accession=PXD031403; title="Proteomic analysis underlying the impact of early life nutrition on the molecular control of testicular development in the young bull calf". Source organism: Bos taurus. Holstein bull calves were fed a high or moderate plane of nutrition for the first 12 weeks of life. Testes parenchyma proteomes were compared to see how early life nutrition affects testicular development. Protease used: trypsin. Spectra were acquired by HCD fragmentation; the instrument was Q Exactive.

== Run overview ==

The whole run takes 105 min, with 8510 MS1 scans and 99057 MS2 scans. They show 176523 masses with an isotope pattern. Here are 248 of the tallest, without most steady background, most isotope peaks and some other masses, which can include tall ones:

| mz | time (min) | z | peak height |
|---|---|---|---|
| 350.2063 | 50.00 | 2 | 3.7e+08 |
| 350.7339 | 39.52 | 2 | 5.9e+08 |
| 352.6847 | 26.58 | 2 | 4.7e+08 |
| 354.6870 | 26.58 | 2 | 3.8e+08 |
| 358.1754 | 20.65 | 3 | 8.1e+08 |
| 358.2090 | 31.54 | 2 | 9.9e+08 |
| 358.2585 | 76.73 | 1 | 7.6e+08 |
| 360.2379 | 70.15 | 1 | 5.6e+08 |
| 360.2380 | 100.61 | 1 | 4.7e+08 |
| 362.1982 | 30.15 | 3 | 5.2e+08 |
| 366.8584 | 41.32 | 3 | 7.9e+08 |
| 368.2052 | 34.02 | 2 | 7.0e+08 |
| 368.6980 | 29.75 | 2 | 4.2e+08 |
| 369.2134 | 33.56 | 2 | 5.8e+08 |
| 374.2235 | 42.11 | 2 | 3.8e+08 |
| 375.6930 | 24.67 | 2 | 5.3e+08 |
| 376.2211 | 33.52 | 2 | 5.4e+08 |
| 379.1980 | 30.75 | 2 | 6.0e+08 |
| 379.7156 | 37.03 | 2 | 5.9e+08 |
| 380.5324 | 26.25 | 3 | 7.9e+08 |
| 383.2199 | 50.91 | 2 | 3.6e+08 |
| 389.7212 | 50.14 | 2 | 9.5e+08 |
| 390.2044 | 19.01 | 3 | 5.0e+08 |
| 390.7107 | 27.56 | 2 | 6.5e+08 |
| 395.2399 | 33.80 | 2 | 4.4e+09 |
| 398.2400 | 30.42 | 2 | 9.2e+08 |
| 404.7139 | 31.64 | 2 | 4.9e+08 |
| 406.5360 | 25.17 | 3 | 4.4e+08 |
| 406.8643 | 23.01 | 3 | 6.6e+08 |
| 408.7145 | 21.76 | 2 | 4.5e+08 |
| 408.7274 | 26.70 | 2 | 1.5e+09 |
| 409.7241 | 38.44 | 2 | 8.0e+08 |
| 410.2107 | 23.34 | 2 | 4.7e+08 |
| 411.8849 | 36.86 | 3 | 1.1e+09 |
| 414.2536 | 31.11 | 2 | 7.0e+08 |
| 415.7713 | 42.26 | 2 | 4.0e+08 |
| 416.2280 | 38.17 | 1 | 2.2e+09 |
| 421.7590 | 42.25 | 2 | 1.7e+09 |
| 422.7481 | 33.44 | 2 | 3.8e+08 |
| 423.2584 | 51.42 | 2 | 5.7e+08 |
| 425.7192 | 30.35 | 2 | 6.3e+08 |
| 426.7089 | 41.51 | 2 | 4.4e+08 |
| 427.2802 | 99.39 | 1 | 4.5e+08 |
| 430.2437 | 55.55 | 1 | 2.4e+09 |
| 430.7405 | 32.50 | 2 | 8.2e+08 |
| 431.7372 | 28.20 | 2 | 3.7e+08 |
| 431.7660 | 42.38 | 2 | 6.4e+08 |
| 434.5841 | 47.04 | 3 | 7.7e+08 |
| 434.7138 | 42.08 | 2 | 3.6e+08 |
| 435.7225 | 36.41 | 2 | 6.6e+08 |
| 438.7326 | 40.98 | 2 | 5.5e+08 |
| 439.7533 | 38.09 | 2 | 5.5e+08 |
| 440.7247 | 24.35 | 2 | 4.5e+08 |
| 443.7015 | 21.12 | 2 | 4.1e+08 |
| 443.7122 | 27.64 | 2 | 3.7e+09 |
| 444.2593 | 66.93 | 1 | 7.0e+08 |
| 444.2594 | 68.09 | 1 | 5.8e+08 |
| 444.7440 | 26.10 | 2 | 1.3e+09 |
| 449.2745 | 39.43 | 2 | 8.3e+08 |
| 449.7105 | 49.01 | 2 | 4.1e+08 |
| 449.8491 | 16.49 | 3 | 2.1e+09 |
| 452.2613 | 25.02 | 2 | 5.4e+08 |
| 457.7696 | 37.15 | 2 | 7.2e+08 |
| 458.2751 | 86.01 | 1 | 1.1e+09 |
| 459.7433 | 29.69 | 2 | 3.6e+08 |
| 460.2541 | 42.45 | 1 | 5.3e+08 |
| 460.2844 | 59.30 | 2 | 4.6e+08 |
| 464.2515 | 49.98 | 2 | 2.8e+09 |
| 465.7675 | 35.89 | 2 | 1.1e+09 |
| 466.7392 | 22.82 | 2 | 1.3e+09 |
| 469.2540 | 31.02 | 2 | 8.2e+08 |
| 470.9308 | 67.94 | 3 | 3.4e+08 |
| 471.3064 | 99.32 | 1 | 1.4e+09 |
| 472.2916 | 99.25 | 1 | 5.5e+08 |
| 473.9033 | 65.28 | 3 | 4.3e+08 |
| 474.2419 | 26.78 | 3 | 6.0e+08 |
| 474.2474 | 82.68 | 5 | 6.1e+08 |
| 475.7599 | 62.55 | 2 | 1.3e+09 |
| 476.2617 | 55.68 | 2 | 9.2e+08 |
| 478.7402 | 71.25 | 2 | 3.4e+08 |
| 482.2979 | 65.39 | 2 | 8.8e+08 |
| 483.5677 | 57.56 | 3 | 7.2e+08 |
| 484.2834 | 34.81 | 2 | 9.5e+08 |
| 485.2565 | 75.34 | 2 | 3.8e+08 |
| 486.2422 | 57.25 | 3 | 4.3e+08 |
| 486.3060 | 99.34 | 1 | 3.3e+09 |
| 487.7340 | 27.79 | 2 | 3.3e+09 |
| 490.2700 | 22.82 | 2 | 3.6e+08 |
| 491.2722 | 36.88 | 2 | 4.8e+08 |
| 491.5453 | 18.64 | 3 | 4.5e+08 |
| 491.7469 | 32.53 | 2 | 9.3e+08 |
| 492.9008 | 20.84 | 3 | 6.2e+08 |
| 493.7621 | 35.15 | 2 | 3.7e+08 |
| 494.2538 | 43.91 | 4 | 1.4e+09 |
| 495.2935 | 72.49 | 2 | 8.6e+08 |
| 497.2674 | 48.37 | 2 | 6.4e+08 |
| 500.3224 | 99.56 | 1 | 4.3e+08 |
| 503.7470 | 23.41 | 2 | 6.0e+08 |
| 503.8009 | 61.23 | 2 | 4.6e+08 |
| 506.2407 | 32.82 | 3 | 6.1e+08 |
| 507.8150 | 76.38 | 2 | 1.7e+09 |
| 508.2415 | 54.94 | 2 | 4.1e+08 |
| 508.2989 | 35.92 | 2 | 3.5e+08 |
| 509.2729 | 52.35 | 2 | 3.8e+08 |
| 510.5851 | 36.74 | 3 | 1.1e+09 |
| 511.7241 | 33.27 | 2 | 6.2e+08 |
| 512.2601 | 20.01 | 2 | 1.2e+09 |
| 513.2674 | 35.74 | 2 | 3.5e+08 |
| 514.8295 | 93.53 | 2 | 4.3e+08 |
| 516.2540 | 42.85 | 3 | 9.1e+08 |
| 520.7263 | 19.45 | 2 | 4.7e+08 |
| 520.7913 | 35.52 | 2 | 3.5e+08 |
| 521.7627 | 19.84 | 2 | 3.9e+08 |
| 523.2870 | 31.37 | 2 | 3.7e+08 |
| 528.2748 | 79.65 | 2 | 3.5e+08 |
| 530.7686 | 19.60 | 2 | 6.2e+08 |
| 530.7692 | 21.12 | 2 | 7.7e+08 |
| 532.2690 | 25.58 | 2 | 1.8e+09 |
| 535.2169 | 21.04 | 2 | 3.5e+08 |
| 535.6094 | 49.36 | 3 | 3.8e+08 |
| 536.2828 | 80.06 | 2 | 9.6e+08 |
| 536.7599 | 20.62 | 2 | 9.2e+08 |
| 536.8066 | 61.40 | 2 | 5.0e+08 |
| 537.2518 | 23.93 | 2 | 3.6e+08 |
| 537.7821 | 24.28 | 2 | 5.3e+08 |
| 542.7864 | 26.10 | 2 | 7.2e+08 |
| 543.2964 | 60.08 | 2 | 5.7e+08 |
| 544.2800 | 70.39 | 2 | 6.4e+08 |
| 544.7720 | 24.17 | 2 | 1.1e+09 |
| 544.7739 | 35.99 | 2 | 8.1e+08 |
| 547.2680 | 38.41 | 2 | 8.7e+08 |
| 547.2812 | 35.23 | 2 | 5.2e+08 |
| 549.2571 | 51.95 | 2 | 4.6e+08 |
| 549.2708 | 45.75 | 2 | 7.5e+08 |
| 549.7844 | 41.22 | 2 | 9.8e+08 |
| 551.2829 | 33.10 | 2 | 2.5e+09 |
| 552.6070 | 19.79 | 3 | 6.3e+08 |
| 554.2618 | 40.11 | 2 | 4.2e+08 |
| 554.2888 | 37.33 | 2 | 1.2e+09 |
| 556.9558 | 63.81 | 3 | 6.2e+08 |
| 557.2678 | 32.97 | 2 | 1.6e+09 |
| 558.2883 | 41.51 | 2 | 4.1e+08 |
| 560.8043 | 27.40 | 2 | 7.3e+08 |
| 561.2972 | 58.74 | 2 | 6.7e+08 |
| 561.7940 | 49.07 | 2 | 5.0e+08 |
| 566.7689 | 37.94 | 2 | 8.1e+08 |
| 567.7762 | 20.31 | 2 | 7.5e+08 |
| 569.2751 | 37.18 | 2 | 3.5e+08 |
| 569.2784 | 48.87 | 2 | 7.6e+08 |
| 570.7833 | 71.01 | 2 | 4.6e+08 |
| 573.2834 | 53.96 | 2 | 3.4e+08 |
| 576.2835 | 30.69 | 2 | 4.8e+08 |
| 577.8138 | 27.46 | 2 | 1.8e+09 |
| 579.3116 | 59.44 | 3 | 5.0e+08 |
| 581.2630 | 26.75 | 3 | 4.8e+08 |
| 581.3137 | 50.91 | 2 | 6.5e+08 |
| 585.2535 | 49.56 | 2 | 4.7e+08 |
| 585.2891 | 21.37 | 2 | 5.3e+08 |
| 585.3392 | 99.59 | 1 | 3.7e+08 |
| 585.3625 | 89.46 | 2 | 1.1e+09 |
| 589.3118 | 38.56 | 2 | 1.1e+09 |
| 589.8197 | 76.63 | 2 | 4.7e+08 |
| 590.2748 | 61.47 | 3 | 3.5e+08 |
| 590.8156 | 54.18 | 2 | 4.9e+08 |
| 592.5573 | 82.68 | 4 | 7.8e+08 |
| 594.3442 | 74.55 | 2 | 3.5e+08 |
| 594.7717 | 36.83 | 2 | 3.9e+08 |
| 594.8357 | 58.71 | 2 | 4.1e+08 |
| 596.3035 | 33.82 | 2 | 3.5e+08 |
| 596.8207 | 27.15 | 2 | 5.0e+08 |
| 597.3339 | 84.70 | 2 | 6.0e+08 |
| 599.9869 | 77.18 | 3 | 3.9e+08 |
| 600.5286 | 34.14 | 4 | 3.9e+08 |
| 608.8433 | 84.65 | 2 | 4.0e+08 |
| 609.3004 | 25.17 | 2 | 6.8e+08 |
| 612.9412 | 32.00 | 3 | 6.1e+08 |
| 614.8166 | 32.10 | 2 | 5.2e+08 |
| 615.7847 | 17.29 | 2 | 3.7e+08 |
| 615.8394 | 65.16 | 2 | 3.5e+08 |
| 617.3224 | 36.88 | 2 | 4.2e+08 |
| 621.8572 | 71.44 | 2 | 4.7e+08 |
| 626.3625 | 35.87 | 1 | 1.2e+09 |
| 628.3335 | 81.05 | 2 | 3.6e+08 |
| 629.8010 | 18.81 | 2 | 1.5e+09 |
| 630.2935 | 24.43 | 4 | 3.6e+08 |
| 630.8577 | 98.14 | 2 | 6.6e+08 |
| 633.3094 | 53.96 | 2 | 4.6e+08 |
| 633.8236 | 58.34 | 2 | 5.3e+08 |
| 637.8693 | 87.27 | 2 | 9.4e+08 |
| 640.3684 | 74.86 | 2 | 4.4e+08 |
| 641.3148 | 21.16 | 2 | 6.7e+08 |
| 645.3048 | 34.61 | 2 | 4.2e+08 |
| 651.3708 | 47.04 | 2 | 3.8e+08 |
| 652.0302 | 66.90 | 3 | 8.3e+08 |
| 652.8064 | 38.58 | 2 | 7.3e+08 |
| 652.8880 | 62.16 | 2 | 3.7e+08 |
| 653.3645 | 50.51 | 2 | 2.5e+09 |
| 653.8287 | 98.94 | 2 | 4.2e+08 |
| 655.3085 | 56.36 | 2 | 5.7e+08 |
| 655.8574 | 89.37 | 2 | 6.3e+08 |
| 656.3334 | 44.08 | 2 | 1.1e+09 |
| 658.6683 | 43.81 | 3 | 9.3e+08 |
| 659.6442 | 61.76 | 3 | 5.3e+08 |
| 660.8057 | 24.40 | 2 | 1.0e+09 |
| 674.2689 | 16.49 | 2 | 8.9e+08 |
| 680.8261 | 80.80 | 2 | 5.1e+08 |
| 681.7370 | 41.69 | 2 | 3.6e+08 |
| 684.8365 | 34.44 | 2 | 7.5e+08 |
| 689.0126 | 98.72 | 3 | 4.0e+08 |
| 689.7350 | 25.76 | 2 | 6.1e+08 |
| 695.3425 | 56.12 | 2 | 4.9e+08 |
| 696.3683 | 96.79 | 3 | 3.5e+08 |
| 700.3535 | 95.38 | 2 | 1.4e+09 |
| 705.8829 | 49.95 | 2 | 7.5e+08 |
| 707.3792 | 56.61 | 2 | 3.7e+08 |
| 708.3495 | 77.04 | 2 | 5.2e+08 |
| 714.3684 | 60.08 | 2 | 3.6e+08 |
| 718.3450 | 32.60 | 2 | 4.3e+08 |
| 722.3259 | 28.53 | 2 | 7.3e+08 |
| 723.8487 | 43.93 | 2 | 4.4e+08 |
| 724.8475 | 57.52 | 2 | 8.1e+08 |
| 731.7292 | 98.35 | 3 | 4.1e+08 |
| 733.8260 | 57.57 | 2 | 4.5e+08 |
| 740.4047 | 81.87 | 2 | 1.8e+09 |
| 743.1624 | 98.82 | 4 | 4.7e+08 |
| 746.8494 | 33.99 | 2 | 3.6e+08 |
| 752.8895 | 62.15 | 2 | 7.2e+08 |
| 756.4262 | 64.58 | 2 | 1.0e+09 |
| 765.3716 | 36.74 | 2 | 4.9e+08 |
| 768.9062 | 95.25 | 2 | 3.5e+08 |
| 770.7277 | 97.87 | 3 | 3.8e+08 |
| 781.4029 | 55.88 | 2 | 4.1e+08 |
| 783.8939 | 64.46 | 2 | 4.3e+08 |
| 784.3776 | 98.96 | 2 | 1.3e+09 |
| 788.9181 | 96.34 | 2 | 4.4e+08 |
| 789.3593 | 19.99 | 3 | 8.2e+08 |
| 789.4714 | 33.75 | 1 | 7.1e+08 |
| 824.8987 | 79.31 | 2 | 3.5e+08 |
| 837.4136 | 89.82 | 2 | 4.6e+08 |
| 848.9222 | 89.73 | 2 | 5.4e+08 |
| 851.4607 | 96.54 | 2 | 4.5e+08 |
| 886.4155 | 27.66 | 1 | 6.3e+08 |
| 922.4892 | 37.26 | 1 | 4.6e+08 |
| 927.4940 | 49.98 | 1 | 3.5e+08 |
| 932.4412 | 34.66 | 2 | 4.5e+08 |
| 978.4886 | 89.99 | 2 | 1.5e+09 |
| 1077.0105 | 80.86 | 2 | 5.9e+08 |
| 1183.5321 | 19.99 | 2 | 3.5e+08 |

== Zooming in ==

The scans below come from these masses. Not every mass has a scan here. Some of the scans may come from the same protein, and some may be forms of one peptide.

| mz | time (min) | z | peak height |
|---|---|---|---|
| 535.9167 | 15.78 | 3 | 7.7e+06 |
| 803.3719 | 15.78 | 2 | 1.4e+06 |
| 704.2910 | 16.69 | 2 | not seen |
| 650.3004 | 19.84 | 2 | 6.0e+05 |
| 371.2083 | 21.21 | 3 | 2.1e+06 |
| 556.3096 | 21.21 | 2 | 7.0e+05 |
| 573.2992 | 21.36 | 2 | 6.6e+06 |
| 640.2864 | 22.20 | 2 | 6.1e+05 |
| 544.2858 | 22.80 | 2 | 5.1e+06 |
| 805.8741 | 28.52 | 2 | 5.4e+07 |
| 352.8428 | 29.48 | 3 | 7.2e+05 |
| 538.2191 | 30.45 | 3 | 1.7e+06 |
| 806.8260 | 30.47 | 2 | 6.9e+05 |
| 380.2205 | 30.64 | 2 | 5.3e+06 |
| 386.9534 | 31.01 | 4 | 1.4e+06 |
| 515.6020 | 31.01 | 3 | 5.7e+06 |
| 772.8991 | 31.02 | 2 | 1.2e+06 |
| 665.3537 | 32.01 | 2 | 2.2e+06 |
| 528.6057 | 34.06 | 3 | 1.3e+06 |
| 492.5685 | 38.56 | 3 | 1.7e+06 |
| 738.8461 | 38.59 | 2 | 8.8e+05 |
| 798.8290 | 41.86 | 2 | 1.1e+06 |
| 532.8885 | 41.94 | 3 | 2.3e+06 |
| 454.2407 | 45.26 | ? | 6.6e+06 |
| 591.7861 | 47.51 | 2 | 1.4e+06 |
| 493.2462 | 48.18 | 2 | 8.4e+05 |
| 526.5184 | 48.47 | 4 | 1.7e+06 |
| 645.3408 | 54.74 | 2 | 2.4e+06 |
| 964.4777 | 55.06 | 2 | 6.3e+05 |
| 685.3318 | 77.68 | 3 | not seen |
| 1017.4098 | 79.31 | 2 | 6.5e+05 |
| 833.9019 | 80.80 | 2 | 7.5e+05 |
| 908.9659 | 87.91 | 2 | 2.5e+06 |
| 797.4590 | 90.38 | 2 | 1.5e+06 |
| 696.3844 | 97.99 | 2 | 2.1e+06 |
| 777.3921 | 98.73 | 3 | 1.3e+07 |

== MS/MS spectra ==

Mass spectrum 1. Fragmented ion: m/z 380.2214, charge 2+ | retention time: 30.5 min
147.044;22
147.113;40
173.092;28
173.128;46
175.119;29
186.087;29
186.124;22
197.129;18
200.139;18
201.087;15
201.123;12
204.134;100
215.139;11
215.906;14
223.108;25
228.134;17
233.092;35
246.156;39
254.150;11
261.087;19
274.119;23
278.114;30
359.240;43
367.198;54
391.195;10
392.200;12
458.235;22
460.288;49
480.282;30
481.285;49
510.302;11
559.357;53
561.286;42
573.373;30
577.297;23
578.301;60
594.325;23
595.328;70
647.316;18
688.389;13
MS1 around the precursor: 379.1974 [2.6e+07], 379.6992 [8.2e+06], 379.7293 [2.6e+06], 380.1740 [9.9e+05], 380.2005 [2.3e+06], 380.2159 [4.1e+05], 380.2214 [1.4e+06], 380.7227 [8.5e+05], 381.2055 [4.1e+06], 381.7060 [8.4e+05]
Peak annotations: 173.09 a2; 175.12 y1; 201.09 b2; 246.16 y2; 359.24 y3; 559.36 y5
Putative peptide: AESILAR (0.98)
Source protein: Craniofacial development protein 2 (CFDP2, O02751)

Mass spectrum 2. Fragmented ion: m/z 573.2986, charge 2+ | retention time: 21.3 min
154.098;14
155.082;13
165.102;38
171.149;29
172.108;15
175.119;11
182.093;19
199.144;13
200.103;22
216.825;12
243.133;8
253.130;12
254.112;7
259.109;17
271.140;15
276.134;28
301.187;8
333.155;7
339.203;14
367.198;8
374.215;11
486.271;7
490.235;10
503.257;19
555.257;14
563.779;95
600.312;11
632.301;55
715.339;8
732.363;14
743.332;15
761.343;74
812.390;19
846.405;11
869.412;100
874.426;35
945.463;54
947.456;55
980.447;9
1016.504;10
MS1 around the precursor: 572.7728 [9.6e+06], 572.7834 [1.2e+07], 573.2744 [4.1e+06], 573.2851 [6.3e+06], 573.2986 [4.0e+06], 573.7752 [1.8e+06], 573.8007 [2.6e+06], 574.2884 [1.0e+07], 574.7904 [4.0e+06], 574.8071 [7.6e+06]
Peak annotations: 171.15 a2; 175.12 y1; 199.14 b2; 715.34 y6-NH3; 732.36 y6; 846.41 y7; 947.46 y8
Putative peptide: VVTNSNNLER (0.90)
Source protein: RING-type E3 ubiquitin transferase (PJA1, Q0V7P2)
Probable co-eluting peptide: FQGPDNGQGPK, 2+, precursor 572.77. Ions: 276.13 b2; 301.19 y3; 333.16 b3; 486.27 y5; 600.31 y6; 812.39 y8; 869.41 y9

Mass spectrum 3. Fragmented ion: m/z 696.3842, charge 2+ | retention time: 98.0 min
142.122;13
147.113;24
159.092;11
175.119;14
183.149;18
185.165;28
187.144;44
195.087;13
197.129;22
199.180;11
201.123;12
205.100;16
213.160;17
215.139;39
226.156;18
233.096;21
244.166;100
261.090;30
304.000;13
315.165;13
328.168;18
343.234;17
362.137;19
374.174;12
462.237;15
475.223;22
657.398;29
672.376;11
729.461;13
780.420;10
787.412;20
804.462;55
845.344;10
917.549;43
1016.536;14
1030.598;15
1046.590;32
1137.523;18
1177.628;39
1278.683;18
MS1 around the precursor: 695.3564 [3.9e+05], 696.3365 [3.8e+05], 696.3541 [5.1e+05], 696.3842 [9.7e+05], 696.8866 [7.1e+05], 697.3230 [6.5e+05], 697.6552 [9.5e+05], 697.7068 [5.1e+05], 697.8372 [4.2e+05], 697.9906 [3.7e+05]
Peak annotations: 147.11 y1; 185.17 internal IV-CO; 187.14 a2; 197.13 b2-H2O; 205.10 internal TM-CO; 213.16 internal IV; 215.14 b2; 226.16 y2-H2O; 233.10 internal TM; 244.17 y2; 261.09 internal ME; 315.17 internal SNI; 328.17 b3-H2O; 343.23 y3; 362.14 internal TME; 374.17 internal MEL; 462.24 internal LFSN; 475.22 b4; 657.40 y6; 804.46 y7; 917.55 y8; 1046.59 y9; 1177.63 y10; 1278.68 y11
Putative peptide: ITMELFSNIVPK (0.99)
Source protein: E3 SUMO-protein ligase RanBP2 (RANBP2, A0A3Q1LLS4)

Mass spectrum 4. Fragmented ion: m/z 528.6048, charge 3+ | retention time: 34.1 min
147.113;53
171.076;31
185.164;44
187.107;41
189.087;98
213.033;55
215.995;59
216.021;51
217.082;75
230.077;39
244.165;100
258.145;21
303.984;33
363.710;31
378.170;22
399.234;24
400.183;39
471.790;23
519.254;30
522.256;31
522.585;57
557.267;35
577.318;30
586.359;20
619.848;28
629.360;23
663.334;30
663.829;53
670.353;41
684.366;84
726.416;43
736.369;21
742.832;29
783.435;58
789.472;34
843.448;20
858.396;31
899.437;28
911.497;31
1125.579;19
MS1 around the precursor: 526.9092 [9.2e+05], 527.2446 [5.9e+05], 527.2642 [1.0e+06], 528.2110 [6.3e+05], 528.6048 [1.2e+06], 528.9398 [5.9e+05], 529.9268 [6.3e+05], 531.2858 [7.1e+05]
Peak annotations: 147.11 y1; 189.09 a2; 217.08 b2; 244.17 y2; 363.71 y7²⁺; 399.23 internal ELR; 557.27 b10²⁺; 619.85 y11²⁺; 629.36 y6; 684.37 y12²⁺; 726.42 y7; 858.40 b7
Putative peptide: SEELRNEPSANIPK (0.99)
Source protein: Proline rich coiled-coil 2C (PRRC2C, G3X6B2)

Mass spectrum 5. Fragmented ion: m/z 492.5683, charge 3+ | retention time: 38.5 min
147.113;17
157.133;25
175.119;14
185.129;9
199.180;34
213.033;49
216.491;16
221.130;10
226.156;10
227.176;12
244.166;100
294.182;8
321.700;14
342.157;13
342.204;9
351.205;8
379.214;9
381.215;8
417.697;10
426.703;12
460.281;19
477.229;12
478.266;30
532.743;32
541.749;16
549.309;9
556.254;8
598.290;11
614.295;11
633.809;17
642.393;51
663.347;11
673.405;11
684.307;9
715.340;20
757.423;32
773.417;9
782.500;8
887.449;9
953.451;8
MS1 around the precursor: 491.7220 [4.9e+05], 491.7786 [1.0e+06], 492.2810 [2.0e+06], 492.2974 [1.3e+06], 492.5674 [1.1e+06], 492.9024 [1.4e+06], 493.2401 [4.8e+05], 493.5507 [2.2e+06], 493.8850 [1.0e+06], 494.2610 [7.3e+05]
Peak annotations: 147.11 y1; 294.18 y2; 342.16 b3; 381.22 y3; 478.27 y4; 549.31 y5; 556.25 b5; 663.35 y6; 684.31 b6
Putative peptide: FGHVDQENAPSFK (0.99)
Source protein: E3 SUMO-protein ligase RanBP2 (RANBP2, A0A3Q1LLS4)

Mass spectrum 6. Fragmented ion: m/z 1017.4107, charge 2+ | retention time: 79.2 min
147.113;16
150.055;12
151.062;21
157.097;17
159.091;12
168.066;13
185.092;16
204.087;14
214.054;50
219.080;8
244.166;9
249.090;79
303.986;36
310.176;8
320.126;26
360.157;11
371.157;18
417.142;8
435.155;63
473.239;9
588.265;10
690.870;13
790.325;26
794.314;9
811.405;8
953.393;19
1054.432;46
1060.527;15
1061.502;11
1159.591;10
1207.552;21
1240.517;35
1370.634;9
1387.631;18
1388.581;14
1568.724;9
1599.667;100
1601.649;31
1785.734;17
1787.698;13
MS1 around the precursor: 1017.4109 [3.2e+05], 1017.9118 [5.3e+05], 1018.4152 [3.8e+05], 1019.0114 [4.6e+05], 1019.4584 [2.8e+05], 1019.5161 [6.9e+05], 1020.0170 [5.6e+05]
Peak annotations: 147.11 y1; 159.09 imm. W; 185.09 b2-CH4SO; 219.08 internal M[+15.9949]A; 249.09 b2; 310.18 y2; 320.13 b3; 360.16 internal PDF; 371.16 b4-CH4SO; 417.14 b4-H2O; 435.16 b4; 473.24 y3; 588.27 y4; 790.33 y6; 953.39 y7; 1054.43 y8; 1240.52 y9; 1599.67 y12; 1785.73 y14
Putative peptide: TM[+15.9949]ADPDFWTYSDDYYK (0.99)
Source protein: RING-type E3 ubiquitin transferase (PJA1, Q0V7P2)

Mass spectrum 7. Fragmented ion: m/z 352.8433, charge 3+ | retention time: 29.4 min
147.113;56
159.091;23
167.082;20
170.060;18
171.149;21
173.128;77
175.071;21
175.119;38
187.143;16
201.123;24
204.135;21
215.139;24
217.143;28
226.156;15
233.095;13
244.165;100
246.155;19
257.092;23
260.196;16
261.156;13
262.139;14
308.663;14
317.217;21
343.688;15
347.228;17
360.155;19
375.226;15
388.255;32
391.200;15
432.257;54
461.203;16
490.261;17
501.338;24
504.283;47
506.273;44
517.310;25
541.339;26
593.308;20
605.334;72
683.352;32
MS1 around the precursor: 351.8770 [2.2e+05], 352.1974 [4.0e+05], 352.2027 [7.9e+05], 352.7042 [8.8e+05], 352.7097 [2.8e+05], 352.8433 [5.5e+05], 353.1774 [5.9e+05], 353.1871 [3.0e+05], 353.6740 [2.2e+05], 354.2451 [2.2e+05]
Peak annotations: 147.11 y1; 215.14 a2; 261.16 y2; 683.35 y6
Putative peptide: LEMDGHLNK (0.90)
Source protein: 45 kDa calcium-binding protein (SDF4, Q3ZBZ1)

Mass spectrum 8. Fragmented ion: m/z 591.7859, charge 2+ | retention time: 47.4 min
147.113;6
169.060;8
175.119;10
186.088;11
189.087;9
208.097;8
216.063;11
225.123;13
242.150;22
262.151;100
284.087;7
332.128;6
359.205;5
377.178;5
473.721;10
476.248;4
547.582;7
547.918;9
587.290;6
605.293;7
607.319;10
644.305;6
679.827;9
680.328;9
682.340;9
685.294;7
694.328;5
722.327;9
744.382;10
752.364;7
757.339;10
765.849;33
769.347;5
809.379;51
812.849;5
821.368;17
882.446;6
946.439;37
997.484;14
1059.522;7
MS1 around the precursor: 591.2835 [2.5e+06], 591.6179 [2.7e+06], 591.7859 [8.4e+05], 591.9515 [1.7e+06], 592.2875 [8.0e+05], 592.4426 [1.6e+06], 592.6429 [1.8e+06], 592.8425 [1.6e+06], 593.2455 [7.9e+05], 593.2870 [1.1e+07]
Peak annotations: 147.11 y1; 169.06 b2-NH3; 186.09 b2; 284.09 b3-NH3; 682.34 y6; 997.48 y9
Putative peptide: GQDSLTAEFSK (0.90)
Source protein: E3 SUMO-protein ligase RanBP2 (RANBP2, A0A3Q1LLS4)
Probable co-eluting peptide: LQGDANNLHGFEVDSR, 3+, precursor 591.28. Ions: 175.12 y1; 242.15 b2; 262.15 y2; 377.18 y3; 476.25 y4; 605.29 y5; 809.38 y7; 946.44 y8; 1059.52 y9

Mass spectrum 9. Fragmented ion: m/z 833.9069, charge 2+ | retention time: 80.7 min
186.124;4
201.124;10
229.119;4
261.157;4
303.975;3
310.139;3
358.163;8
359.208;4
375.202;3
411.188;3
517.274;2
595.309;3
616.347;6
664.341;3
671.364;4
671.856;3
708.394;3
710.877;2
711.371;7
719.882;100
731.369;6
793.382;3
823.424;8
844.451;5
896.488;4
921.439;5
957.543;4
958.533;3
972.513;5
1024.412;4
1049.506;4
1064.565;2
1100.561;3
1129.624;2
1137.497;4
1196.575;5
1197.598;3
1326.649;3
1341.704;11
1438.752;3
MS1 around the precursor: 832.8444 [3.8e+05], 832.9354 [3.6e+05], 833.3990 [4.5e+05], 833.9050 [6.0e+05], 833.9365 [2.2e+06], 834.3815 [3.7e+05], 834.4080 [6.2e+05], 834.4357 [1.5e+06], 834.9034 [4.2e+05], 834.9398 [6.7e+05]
Peak annotations: 358.16 b3; 359.21 y3; 517.27 y5; 664.34 y6; 793.38 y7; 921.44 y8; 1049.51 y9; 1196.58 y10
Putative peptide: LEDIFQQEFSAPSR (0.90)
Source protein: SUMO specific peptidase 3 (SENP3, A0AAA9SKZ0)
Probable co-eluting peptide: DLPPDTALLDLQNNK, 2+, precursor 833.93. Ions: 229.12 b2; 261.16 y2; 375.20 y3; 616.35 y5; 731.37 y6; 823.42 b8; 844.45 y7; 957.54 y8; 1129.62 y10; 1341.70 y12; 1438.75 y13

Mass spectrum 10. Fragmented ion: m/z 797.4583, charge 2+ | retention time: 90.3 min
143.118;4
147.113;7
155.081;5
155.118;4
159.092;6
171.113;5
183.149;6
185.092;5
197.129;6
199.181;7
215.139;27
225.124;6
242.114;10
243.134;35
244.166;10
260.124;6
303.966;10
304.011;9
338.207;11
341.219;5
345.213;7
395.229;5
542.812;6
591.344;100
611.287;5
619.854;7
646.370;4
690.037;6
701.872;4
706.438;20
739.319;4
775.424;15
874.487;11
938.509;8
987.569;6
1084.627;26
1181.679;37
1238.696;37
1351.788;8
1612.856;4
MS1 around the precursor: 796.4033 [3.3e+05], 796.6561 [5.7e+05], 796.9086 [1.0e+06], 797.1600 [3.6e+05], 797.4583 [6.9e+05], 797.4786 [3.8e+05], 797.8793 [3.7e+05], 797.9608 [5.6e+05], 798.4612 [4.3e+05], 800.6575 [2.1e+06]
Peak annotations: 143.12 internal LG-CO; 147.11 y1; 155.08 internal GP; 171.11 internal LG; 215.14 a2; 225.12 b2-H2O; 243.13 b2; 244.17 y2; 338.21 b3-H2O; 345.21 y3; 395.23 b4-H2O; 542.81 y10²⁺; 591.34 y11²⁺; 619.85 y12²⁺; 646.37 y6; 775.42 y7; 874.49 y8; 987.57 y9; 1084.63 y10; 1181.68 y11; 1238.70 y12; 1351.79 y13
Putative peptide: ELLGPPLVETISTPK (0.99)
Source protein: E3 SUMO-protein ligase RanBP2 (RANBP2, A0A3Q1LLS4)

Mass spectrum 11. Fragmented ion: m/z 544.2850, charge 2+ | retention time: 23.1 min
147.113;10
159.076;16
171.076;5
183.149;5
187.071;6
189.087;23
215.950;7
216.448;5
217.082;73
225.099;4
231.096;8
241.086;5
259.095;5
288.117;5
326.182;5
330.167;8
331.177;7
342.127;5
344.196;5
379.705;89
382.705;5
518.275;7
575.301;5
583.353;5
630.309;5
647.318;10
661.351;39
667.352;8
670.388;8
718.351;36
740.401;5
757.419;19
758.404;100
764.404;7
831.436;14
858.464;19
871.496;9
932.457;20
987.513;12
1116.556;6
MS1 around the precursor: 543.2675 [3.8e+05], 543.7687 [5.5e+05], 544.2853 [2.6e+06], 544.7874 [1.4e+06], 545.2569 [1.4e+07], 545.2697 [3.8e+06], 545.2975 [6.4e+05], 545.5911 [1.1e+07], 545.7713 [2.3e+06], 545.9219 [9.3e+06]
Peak annotations: 147.11 y1; 189.09 a2; 217.08 b2; 330.17 b3; 331.18 y6²⁺; 379.71 y7²⁺; 661.35 y6; 758.40 y7; 871.50 y8
Putative peptide: SELPPSTQTK (0.90)
Source protein: Craniofacial development protein 2 (CFDP2, O02751)
Probable co-eluting peptide: TGEETEETSSSHLVK, 3+, precursor 545.26. Ions: 159.08 b2; 288.12 b3; 583.35 y5; 670.39 y6; 757.42 y7; 858.46 y8; 987.51 y9; 1116.56 y10

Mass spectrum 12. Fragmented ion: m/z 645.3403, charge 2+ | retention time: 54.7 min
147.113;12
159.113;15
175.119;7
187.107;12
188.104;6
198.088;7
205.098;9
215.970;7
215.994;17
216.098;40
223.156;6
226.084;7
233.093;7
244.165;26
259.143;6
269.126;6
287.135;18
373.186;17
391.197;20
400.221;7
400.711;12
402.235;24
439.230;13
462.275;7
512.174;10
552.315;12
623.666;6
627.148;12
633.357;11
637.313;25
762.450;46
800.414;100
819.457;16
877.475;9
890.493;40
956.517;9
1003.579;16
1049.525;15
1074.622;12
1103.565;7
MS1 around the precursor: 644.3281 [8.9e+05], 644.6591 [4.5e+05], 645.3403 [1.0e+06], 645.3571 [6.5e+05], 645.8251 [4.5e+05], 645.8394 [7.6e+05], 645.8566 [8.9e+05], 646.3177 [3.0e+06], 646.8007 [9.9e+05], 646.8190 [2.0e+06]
Peak annotations: 147.11 y1; 159.11 a2; 187.11 b2; 373.19 b4-H2O; 391.20 b4; 400.71 y8²⁺; 402.24 y4; 800.41 y8; 1103.57 y11
Putative peptide: SVFGVPATEPASK (0.99)
Source protein: E3 SUMO-protein ligase RanBP2 (RANBP2, A0A3Q1LLS4)
Probable co-eluting peptide: NTAIASVSQLASK, 2+, precursor 645.36. Ions: 216.10 b2; 287.14 b3; 400.22 b4; 633.36 y6; 819.46 y8; 890.49 y9; 1003.58 y10; 1074.62 y11

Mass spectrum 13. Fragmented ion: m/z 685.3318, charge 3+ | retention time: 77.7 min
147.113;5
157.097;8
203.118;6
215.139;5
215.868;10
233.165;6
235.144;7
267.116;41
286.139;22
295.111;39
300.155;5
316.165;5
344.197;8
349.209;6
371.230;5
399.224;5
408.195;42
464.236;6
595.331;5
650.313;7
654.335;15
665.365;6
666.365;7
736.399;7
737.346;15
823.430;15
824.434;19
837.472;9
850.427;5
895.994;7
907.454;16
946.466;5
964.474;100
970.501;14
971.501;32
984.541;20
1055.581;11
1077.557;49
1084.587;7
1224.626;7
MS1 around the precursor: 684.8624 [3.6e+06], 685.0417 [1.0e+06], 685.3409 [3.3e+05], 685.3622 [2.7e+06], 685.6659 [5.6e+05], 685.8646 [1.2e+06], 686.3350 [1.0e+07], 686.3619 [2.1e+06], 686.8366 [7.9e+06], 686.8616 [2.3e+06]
Peak annotations: 147.11 y1; 371.23 b4
Putative peptide: SLGLWTTSPESSSREDATK as its M+2 isotope (0.45)
Source protein: Rho GTPase-activating protein 42 (ARHGAP42, A0A3Q1MT43), if the peptide is right

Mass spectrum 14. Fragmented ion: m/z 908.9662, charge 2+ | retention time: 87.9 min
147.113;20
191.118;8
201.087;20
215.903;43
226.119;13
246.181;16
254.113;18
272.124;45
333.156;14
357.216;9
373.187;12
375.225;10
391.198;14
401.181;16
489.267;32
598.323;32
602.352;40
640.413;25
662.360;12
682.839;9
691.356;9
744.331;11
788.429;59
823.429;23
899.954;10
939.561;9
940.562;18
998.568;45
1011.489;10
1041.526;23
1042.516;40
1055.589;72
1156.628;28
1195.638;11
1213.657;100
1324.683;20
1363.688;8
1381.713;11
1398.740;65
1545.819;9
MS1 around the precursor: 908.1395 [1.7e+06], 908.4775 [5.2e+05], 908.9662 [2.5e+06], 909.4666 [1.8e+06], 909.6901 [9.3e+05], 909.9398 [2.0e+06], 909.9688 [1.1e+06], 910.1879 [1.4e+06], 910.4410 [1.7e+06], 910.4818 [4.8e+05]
Peak annotations: 147.11 y1; 201.09 b2; 246.18 y2; 254.11 b3-H2O; 272.12 b3; 333.16 internal FGQ; 357.22 y3-H2O; 375.23 y3; 401.18 b4-H2O; 489.27 y4; 598.32 y11-H2O²⁺; 602.35 y5; 662.36 y12-H2O²⁺; 691.36 y13-NH3²⁺; 744.33 b8-H2O; 788.43 y6; 899.95 precursor-H2O²⁺; 998.57 y8; 1011.49 b11-H2O; 1055.59 y9; 1156.63 y10; 1195.64 y11-H2O; 1213.66 y11; 1324.68 y12-NH3; 1381.71 y13-NH3; 1398.74 y13; 1545.82 y14
Putative peptide: EAAFGQGTGPIWLNEVK (0.99)
Source protein: Scavenger receptor cysteine-rich type 1 protein M130 (CD163, A0AAF6Z6S5)

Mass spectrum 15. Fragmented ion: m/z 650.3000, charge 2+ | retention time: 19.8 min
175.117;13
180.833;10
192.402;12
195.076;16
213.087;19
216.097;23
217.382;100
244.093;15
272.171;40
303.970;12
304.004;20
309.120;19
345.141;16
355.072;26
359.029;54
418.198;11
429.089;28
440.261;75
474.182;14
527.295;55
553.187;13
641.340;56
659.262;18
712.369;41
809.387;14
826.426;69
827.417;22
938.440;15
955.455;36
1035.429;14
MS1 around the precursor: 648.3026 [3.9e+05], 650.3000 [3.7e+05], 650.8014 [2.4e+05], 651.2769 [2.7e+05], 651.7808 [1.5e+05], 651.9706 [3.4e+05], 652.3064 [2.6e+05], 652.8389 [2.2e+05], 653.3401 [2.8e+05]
Peak annotations: 175.12 y1; 213.09 b2-H2O; 216.10 internal TN; 244.09 internal NE; 272.17 y2; 345.14 b3; 440.26 y4; 474.18 b4; 527.30 y5; 641.34 y6; 659.26 b6; 712.37 y7; 809.39 y8-NH3; 826.43 y8; 938.44 y9-NH3; 955.46 y9
Putative peptide: [+42.0106]-STNENANSPAPR (0.99)
Source protein: Importin subunit alpha (KPNA2, Q3SYV6)

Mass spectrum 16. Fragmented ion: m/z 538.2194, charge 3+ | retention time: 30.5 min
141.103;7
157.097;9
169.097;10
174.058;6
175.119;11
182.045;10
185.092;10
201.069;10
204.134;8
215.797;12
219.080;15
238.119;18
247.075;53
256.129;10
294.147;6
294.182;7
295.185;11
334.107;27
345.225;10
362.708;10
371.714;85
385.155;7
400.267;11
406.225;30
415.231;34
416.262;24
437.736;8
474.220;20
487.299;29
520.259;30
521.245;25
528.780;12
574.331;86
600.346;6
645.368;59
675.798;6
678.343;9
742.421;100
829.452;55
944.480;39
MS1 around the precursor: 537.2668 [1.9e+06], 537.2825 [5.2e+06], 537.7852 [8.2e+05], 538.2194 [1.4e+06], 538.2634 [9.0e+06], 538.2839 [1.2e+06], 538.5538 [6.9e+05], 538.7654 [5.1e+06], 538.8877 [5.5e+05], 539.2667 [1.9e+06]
Peak annotations: 400.27 y3; 600.35 y5; 675.80 y11²⁺
Putative peptide: DM[+15.9949]DDFEEDAEPRK (0.90)
Source protein: 45 kDa calcium-binding protein (SDF4, Q3ZBZ1)
Probable co-eluting peptide: MDSPASAAAVR, 2+, precursor 538.26. Ions: 175.12 y1; 247.08 b2; 334.11 b3; 345.23 y3; 416.26 y4; 487.30 y5; 574.33 y6; 645.37 y7; 742.42 y8; 829.45 y9; 944.48 y10

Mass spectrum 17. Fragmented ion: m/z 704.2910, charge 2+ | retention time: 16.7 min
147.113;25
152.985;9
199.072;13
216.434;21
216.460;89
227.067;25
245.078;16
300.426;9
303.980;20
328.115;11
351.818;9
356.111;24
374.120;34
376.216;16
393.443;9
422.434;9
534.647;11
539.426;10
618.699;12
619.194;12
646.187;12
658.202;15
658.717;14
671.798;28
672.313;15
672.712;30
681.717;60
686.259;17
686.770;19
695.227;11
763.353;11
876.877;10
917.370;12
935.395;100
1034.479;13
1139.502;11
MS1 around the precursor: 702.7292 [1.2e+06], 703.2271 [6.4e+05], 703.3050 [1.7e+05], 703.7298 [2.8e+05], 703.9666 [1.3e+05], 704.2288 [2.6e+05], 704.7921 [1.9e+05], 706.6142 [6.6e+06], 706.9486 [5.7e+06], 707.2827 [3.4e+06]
Peak annotations: 147.11 y1; 227.07 b2-H2O; 245.08 b2; 356.11 b3-H2O; 374.12 b3; 376.22 y3; 763.35 y6; 917.37 y8-H2O; 935.40 y8; 1034.48 y9
Putative peptide: EDEVDGEEETQK (0.99)
Source protein: Craniofacial development protein 2 (CFDP2, O02751) (or a close relative)

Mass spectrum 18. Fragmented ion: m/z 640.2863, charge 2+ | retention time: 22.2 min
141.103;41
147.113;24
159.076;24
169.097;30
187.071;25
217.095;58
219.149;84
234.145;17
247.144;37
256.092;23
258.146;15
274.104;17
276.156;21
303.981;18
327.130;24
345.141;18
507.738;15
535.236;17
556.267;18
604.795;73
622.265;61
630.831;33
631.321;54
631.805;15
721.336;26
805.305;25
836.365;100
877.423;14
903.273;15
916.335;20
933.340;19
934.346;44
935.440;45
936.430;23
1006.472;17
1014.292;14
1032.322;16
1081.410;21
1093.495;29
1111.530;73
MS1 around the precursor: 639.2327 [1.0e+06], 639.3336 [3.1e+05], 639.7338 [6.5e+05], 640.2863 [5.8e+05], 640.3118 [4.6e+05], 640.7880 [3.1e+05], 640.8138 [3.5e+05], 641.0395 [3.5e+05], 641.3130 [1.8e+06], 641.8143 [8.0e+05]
Peak annotations: 147.11 y1; 159.08 a2; 187.07 b2; 234.15 y2; 256.09 b3-H2O; 258.15 internal SAV; 274.10 b3; 327.13 b4-H2O; 345.14 b4; 535.24 y5; 622.27 y6; 721.34 y7; 836.37 y8; 935.44 y9; 1006.47 y10; 1093.50 y11
Putative peptide: GQ[+0.9840]SAVDVSGDESK (0.98)
Source protein: Craniofacial development protein 2 (CFDP2, O02751)

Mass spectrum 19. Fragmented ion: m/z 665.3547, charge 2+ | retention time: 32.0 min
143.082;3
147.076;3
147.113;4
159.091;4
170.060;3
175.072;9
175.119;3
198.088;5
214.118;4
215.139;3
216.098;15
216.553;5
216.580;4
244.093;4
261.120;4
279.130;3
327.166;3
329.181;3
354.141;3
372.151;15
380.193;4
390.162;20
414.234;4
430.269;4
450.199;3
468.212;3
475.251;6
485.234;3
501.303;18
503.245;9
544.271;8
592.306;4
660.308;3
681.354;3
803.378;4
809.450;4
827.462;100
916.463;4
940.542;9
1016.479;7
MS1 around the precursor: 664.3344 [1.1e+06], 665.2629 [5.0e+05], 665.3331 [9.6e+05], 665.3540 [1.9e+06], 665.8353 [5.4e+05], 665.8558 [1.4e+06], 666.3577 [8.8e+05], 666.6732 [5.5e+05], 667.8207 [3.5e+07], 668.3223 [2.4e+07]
Peak annotations: 147.08 a2; 147.11 y1; 175.07 b2; 198.09 internal SQ-H2O; 216.10 internal SQ; 244.09 b3-H2O; 327.17 internal PTQ; 329.18 internal SQI; 372.15 b4-H2O; 390.16 b4; 414.23 y8²⁺; 475.25 a5; 485.23 b5-H2O; 501.30 y5; 503.25 b5; 809.45 y8-H2O; 827.46 y8; 940.54 y9
Putative peptide: SSSQIPTQPSVAK (0.90)
Source protein: Proline rich coiled-coil 2C (PRRC2C, G3X6B2)

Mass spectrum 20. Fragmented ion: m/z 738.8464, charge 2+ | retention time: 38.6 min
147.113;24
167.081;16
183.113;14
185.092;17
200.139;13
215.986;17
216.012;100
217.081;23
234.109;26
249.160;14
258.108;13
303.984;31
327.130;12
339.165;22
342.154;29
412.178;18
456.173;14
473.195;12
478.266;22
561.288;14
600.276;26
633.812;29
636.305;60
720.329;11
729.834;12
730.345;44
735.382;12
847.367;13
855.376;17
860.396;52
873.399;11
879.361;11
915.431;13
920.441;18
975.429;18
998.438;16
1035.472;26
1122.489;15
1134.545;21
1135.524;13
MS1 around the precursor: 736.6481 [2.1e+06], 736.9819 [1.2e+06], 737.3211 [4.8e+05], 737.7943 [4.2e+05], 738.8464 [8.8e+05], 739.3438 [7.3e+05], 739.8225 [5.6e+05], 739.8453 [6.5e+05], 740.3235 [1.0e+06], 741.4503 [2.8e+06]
Peak annotations: 147.11 y1; 342.15 b3; 478.27 y4; 636.31 y11²⁺; 729.83 precursor-NH3²⁺; 920.44 y8; 998.44 b9; 1035.47 y9; 1134.55 y10
Putative peptide: FGHVDQENAPSFK as its M+1 isotope (0.90)
Source protein: E3 SUMO-protein ligase RanBP2 (RANBP2, A0A3Q1LLS4)

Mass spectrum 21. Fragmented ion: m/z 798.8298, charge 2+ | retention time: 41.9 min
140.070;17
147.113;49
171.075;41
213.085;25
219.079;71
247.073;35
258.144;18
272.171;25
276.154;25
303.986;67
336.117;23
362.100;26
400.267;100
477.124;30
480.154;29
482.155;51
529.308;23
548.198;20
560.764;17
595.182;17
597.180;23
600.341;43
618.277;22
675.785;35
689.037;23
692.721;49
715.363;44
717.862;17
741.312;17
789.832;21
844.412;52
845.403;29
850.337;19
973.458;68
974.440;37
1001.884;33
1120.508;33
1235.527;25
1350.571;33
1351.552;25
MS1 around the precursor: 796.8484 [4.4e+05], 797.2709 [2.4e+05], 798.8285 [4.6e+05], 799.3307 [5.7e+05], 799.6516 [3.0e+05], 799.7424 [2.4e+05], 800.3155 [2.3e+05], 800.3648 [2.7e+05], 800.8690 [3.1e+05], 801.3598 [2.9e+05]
Compared with scan 16, the neutral mass is about 15.99 Da lighter. Recurring here: scan 16's y3, y5 and y11²⁺.
Peak annotations: 147.11 y1; 219.08 a2; 247.07 b2; 362.10 b3; 400.27 y3; 477.12 b4; 529.31 y4; 560.76 y9²⁺; 600.34 y5; 618.28 y10²⁺; 675.79 y11²⁺; 715.36 y6; 741.31 y12²⁺; 789.83 precursor-H2O²⁺; 844.41 y7; 973.46 y8; 1120.51 y9; 1235.53 y10; 1350.57 y11
Putative peptide: DMDDFEEDAEPRK (0.99)
Source protein: 45 kDa calcium-binding protein (SDF4, Q3ZBZ1)

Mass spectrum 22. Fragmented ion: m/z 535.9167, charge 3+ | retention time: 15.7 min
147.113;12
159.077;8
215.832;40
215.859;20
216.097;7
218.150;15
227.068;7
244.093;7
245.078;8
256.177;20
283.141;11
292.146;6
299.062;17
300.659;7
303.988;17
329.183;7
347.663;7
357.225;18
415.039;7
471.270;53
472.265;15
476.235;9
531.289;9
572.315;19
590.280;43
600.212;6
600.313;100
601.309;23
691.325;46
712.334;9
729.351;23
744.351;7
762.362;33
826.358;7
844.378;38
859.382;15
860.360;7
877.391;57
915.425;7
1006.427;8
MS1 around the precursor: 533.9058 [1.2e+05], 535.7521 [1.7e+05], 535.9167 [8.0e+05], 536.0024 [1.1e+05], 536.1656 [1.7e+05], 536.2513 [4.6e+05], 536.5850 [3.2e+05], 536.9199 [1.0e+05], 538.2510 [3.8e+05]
Peak annotations: 147.11 y1; 216.10 internal TN; 218.15 y2; 227.07 internal ED-H2O; 244.09 internal NE; 245.08 internal ED; 256.18 b2; 292.15 b5-NH3²⁺; 300.66 b5²⁺; 329.18 y3-H2O; 357.23 b3; 471.27 b4; 476.24 y4; 572.32 a5; 590.28 y5; 600.31 b5; 691.33 y6; 712.33 b6-NH3; 729.35 b6; 744.35 y7-H2O; 762.36 y7; 826.36 b7-H2O; 844.38 b7; 859.38 y8-H2O; 860.36 y8-NH3; 877.39 y8; 915.43 b8; 1006.43 y9
Putative peptide: RVTNEEDATNEEAK (0.99)
Source protein: Craniofacial development protein 2 (CFDP2, O02751)

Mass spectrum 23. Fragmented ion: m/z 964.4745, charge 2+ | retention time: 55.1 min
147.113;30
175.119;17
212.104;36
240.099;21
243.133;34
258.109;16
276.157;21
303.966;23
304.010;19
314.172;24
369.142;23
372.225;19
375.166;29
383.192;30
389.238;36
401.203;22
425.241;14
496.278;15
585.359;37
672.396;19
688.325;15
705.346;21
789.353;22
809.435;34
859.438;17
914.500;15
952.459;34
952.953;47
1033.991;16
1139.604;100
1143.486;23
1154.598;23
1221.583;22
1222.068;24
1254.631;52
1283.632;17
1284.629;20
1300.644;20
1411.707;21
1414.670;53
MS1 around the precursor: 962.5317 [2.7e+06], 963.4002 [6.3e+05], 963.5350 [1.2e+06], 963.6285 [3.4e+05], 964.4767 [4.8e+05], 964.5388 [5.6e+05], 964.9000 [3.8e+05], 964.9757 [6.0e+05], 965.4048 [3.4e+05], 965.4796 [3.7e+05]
Peak annotations: 147.11 y1; 243.13 b2; 276.16 y2; 314.17 b3; 383.19 b4-H2O; 389.24 y3; 401.20 b4; 496.28 b5-H2O; 585.36 y5; 672.40 y6; 789.35 b7; 914.50 y8; 1139.60 y10; 1254.63 y11; 1414.67 y12
Putative peptide: LEASIC[+57.0215]DPQQNSPVLEK (0.99)
Source protein: Nicotinamide/nicotinic acid mononucleotide adenylyltransferase 1 (NMNAT1, Q0VD50)

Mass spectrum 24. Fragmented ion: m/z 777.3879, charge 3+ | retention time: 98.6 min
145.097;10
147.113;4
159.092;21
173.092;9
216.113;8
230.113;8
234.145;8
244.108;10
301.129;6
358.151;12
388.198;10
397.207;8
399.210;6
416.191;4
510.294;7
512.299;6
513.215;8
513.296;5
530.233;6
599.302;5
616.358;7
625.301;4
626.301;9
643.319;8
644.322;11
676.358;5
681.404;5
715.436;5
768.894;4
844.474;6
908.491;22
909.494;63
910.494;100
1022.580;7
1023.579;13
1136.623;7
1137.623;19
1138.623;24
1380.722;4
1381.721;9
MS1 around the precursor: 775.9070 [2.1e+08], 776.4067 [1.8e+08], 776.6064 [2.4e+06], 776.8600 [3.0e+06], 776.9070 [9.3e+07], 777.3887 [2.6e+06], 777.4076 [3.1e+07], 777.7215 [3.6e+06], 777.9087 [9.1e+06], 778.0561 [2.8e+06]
Peak annotations: 147.11 y1; 159.09 imm. W; 616.36 y5; 715.44 y6; 844.47 y7
Putative peptide: NKWDLNIDEETQEVLENLK (0.60)
Source protein: 45 kDa calcium-binding protein (SDF4, Q3ZBZ1), if the peptide is right

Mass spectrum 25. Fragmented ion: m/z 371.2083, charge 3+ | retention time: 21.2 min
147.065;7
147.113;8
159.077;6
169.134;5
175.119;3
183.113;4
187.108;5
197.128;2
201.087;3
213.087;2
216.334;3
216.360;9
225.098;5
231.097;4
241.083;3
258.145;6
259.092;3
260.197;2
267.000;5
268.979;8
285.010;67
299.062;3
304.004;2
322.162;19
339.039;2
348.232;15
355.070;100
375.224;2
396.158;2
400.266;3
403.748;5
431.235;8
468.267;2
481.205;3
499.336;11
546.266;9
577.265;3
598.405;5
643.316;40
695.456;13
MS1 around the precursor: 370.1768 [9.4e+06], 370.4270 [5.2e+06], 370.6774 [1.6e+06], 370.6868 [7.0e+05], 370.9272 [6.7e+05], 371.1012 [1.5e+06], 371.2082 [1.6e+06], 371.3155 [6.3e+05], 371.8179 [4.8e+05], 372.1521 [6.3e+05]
Peak annotations: 147.11 y1; 159.08 b2; 348.23 y6²⁺; 400.27 y3; 403.75 y7-H2O²⁺; 468.27 y8-H2O²⁺; 499.34 y4; 598.41 y5; 695.46 y6
Putative peptide: SAEEPVVRPK (0.99)
Source protein: RING-type E3 ubiquitin transferase (PJA1, Q0V7P2)

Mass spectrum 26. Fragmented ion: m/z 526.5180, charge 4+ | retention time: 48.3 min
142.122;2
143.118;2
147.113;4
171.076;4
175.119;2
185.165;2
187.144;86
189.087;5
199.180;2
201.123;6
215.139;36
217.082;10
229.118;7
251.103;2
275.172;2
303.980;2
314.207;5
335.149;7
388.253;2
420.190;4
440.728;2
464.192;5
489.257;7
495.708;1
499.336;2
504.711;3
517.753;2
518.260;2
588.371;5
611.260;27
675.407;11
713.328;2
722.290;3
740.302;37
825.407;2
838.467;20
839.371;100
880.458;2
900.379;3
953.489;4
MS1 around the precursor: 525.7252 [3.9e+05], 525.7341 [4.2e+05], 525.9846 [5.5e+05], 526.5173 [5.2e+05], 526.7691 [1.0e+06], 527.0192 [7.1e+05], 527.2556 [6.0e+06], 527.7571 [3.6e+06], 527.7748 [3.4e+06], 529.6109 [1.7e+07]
Peak annotations: 147.11 y1; 440.73 y8²⁺; 489.26 y9²⁺; 880.46 y8; 900.38 b8
Putative peptide: AGNREENEILPPDHLN[+0.9840]GVK (0.30)
Source protein: 45 kDa calcium-binding protein (SDF4, Q3ZBZ1), if the peptide is right

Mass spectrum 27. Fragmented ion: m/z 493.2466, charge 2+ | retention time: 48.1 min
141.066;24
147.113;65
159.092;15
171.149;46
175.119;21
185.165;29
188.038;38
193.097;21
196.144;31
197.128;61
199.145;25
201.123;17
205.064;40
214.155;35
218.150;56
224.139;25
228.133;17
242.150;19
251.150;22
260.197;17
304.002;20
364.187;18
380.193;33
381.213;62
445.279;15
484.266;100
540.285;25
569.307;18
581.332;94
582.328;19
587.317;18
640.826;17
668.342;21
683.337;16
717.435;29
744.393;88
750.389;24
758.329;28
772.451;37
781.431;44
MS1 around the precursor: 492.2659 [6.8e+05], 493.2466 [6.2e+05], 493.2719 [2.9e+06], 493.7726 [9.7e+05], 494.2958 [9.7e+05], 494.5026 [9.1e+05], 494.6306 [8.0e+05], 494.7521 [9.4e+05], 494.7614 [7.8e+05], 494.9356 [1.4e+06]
Peak annotations: 141.07 b2-CH4SO; 147.11 y1; 205.06 b2; 540.29 y4; 668.34 y5; 717.44 y6-CH4SO; 781.43 y6
Putative peptide: GM[+15.9949]LQFM[+15.9949]VK (0.90)
Source protein: 45 kDa calcium-binding protein (SDF4, Q3ZBZ1)

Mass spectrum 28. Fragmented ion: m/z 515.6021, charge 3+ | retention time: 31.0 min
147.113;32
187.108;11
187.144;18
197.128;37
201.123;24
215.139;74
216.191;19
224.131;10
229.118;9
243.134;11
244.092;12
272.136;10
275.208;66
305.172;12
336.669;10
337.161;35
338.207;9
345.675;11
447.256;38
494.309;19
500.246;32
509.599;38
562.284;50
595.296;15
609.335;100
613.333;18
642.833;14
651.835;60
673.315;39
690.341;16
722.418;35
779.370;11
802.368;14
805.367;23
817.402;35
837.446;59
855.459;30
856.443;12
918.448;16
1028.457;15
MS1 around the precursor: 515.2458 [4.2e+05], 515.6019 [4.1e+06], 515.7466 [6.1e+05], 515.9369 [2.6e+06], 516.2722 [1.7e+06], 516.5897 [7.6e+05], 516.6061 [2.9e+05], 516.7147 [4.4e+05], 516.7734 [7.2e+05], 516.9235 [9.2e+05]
Peak annotations: 147.11 y1; 187.11 y3-NH3²⁺; 201.12 internal DL-CO; 215.14 a2; 224.13 y4²⁺; 229.12 internal DL; 243.13 b2; 244.09 internal DQ; 272.14 internal RD; 275.21 y2; 305.17 b5-H2O²⁺; 336.67 y6-H2O²⁺; 337.16 y6-NH3²⁺; 338.21 b3-H2O; 345.68 y6²⁺; 447.26 y4; 494.31 b4-H2O; 500.25 internal RDLD; 509.60 precursor-H2O³⁺; 562.28 y5; 595.30 y10²⁺; 609.34 b5-H2O; 642.83 y11-H2O²⁺; 651.84 y11²⁺; 673.32 y6-NH3; 690.34 y6; 722.42 b6-H2O; 805.37 y7; 837.45 b7-H2O; 855.46 b7; 918.45 y8
Putative peptide: EIIRDLDQDGDKK (0.99)
Source protein: 45 kDa calcium-binding protein (SDF4, Q3ZBZ1)

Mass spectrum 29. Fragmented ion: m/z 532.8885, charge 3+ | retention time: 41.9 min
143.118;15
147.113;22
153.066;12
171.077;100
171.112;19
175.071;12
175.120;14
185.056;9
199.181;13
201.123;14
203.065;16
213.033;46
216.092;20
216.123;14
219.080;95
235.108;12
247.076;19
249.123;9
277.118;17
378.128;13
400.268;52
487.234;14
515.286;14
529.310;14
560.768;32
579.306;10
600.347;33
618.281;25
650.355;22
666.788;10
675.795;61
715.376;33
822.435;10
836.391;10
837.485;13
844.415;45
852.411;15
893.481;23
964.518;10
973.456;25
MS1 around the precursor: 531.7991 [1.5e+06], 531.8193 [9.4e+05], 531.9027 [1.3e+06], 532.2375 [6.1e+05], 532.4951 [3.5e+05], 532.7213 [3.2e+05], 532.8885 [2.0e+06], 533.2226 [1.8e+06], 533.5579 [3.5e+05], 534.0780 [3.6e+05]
Same neutral mass as scan 21, at another charge and at about the same time. The peaks in common include that scan's y4, y5, y6, y7, y8, y9²⁺, y10²⁺ and y11²⁺.
Peak annotations: 147.11 y1; 219.08 a2; 247.08 b2; 249.12 internal FE-CO; 277.12 internal FE; 378.13 internal DDF; 400.27 y3; 487.23 y8²⁺; 529.31 y4; 560.77 y9²⁺; 600.35 y5; 618.28 y10²⁺; 666.79 y11-H2O²⁺; 675.80 y11²⁺; 715.38 y6; 844.42 y7; 973.46 y8
Putative peptide: DMDDFEEDAEPRK (0.99)
Source protein: 45 kDa calcium-binding protein (SDF4, Q3ZBZ1)

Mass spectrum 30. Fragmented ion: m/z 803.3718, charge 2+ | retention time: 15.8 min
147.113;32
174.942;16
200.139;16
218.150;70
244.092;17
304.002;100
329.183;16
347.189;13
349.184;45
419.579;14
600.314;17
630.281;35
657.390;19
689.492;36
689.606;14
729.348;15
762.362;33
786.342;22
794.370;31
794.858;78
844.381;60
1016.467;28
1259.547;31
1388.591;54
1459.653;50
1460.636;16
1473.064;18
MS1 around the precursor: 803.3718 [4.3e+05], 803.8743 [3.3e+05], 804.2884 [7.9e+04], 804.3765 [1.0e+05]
The same neutral mass as scan 22, at another charge and at about the same time. The peaks in common include that scan's b5, b6, b7, y1, y2 and y7.
Peak annotations: 147.11 y1; 200.14 y2-H2O; 218.15 y2; 244.09 internal NE; 329.18 y3-H2O; 347.19 y3; 600.31 b5; 630.28 b11²⁺; 729.35 b6; 762.36 y7; 794.37 precursor-H2O²⁺; 794.86 precursor-NH3²⁺; 844.38 b7; 1016.47 b9; 1259.55 b11; 1388.59 b12; 1459.65 b13
Putative peptide: RVTNEEDATNEEAK (0.99)
Source protein: Craniofacial development protein 2 (CFDP2, O02751)

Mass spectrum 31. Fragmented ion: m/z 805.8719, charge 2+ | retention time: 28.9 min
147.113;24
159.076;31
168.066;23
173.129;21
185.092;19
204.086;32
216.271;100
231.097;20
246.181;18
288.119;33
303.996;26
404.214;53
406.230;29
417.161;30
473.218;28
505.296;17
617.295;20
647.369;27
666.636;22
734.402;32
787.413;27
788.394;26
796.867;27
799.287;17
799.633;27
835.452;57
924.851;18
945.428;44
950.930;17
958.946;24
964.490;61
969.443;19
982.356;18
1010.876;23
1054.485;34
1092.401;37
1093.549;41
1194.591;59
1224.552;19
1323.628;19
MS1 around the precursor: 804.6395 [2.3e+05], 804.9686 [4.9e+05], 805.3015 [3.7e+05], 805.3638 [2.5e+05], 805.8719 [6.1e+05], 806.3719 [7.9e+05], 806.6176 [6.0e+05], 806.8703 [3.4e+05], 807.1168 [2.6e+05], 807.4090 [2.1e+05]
Peak annotations: 147.11 y1; 159.08 b2; 246.18 y2; 288.12 b3; 417.16 b4; 647.37 y6; 734.40 y7; 796.87 precursor-H2O²⁺; 835.45 y8; 964.49 y9; 1093.55 y10; 1194.59 y11; 1323.63 y12
Putative peptide: TGEETEETSSSNLVK (0.99)
Source protein: Craniofacial development protein 2 (CFDP2, O02751)

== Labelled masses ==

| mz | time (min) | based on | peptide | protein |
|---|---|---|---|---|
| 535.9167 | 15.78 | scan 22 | RVTNEEDATNEEAK | CFDP2 |
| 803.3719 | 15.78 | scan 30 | RVTNEEDATNEEAK | CFDP2 |
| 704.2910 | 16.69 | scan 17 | EDEVDGEEETQK | CFDP2 (or a close relative) |
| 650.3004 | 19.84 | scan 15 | [+42.0106]-STNENANSPAPR | KPNA2 |
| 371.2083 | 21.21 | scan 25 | SAEEPVVRPK | PJA1 |
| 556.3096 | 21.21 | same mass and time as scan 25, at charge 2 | SAEEPVVRPK | PJA1 |
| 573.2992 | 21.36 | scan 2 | VVTNSNNLER | PJA1 |
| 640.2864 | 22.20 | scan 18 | GQ[+0.9840]SAVDVSGDESK | CFDP2 |
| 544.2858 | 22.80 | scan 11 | SELPPSTQTK | CFDP2 |
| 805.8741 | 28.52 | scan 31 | TGEETEETSSSNLVK | CFDP2 |
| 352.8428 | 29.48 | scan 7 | LEMDGHLNK | SDF4 |
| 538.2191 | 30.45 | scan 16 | DM[+15.9949]DDFEEDAEPRK | SDF4 |
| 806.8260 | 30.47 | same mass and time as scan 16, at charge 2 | DM[+15.9949]DDFEEDAEPRK | SDF4 |
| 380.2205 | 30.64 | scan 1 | AESILAR | CFDP2 |
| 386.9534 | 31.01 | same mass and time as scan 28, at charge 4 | EIIRDLDQDGDKK | SDF4 |
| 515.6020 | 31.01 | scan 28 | EIIRDLDQDGDKK | SDF4 |
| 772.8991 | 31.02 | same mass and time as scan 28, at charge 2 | EIIRDLDQDGDKK | SDF4 |
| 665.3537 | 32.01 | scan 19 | SSSQIPTQPSVAK | PRRC2C |
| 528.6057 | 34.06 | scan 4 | SEELRNEPSANIPK | PRRC2C |
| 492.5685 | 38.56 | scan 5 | FGHVDQENAPSFK | RANBP2 |
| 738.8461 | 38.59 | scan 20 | FGHVDQENAPSFK as its M+1 isotope | RANBP2 |
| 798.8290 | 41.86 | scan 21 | DMDDFEEDAEPRK | SDF4 |
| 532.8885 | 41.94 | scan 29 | DMDDFEEDAEPRK | SDF4 |
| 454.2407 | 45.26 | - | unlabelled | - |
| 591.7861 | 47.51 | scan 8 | GQDSLTAEFSK | RANBP2 |
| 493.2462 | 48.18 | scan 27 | GM[+15.9949]LQFM[+15.9949]VK | SDF4 |
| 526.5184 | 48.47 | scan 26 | AGNREENEILPPDHLN[+0.9840]GVK (only a guess) | SDF4, if the peptide is right |
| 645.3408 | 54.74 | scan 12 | SVFGVPATEPASK | RANBP2 |
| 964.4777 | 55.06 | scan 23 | LEASIC[+57.0215]DPQQNSPVLEK | NMNAT1 |
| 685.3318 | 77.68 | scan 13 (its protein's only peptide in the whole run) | SLGLWTTSPESSSREDATK as its M+2 isotope (only a guess) | ARHGAP42, if the peptide is right (rests on one peptide) |
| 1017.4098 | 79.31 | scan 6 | TM[+15.9949]ADPDFWTYSDDYYK | PJA1 |
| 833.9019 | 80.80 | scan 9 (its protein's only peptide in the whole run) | LEDIFQQEFSAPSR | SENP3 (rests on one peptide) |
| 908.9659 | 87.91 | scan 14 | EAAFGQGTGPIWLNEVK | CD163 |
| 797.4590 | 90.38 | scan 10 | ELLGPPLVETISTPK | RANBP2 |
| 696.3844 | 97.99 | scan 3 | ITMELFSNIVPK | RANBP2 |
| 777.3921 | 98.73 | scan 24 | NKWDLNIDEETQEVLENLK (uncertain) | SDF4, if the peptide is right |

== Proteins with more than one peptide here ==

- Scans 1, 11, 17, 18, 22, 30 and 31: 6 peptides of Craniofacial development protein 2 (CFDP2, O02751). These scans cover residues 35-46, 54-60, 123-147, 223-235 and 498-511 of its 592 residues. 1 of the peptides could also come from a close relative.
- Scans 2, 6 and 25: 3 peptides of RING-type E3 ubiquitin transferase (PJA1, Q0V7P2). These scans cover residues 159-168, 195-204 and 289-304 of its 573 residues.
- Scans 3, 5, 8, 10, 12 and 20: 5 peptides of E3 SUMO-protein ligase RanBP2 (RANBP2, A0A3Q1LLS4). These scans cover residues 1218-1230, 1462-1476, 1756-1768, 2943-2953 and 2973-2984 of its 3117 residues.
- Scans 4 and 19: 2 peptides of Proline rich coiled-coil 2C (PRRC2C, G3X6B2). These scans cover residues 376-388 and 941-954 of its 2878 residues.
- Scans 7, 16, 21, 27, 28 and 29: 4 peptides of 45 kDa calcium-binding protein (SDF4, Q3ZBZ1). These scans cover residues 60-68, 79-91 and 225-245 of its 355 residues. Scans 24 and 26 may belong here too.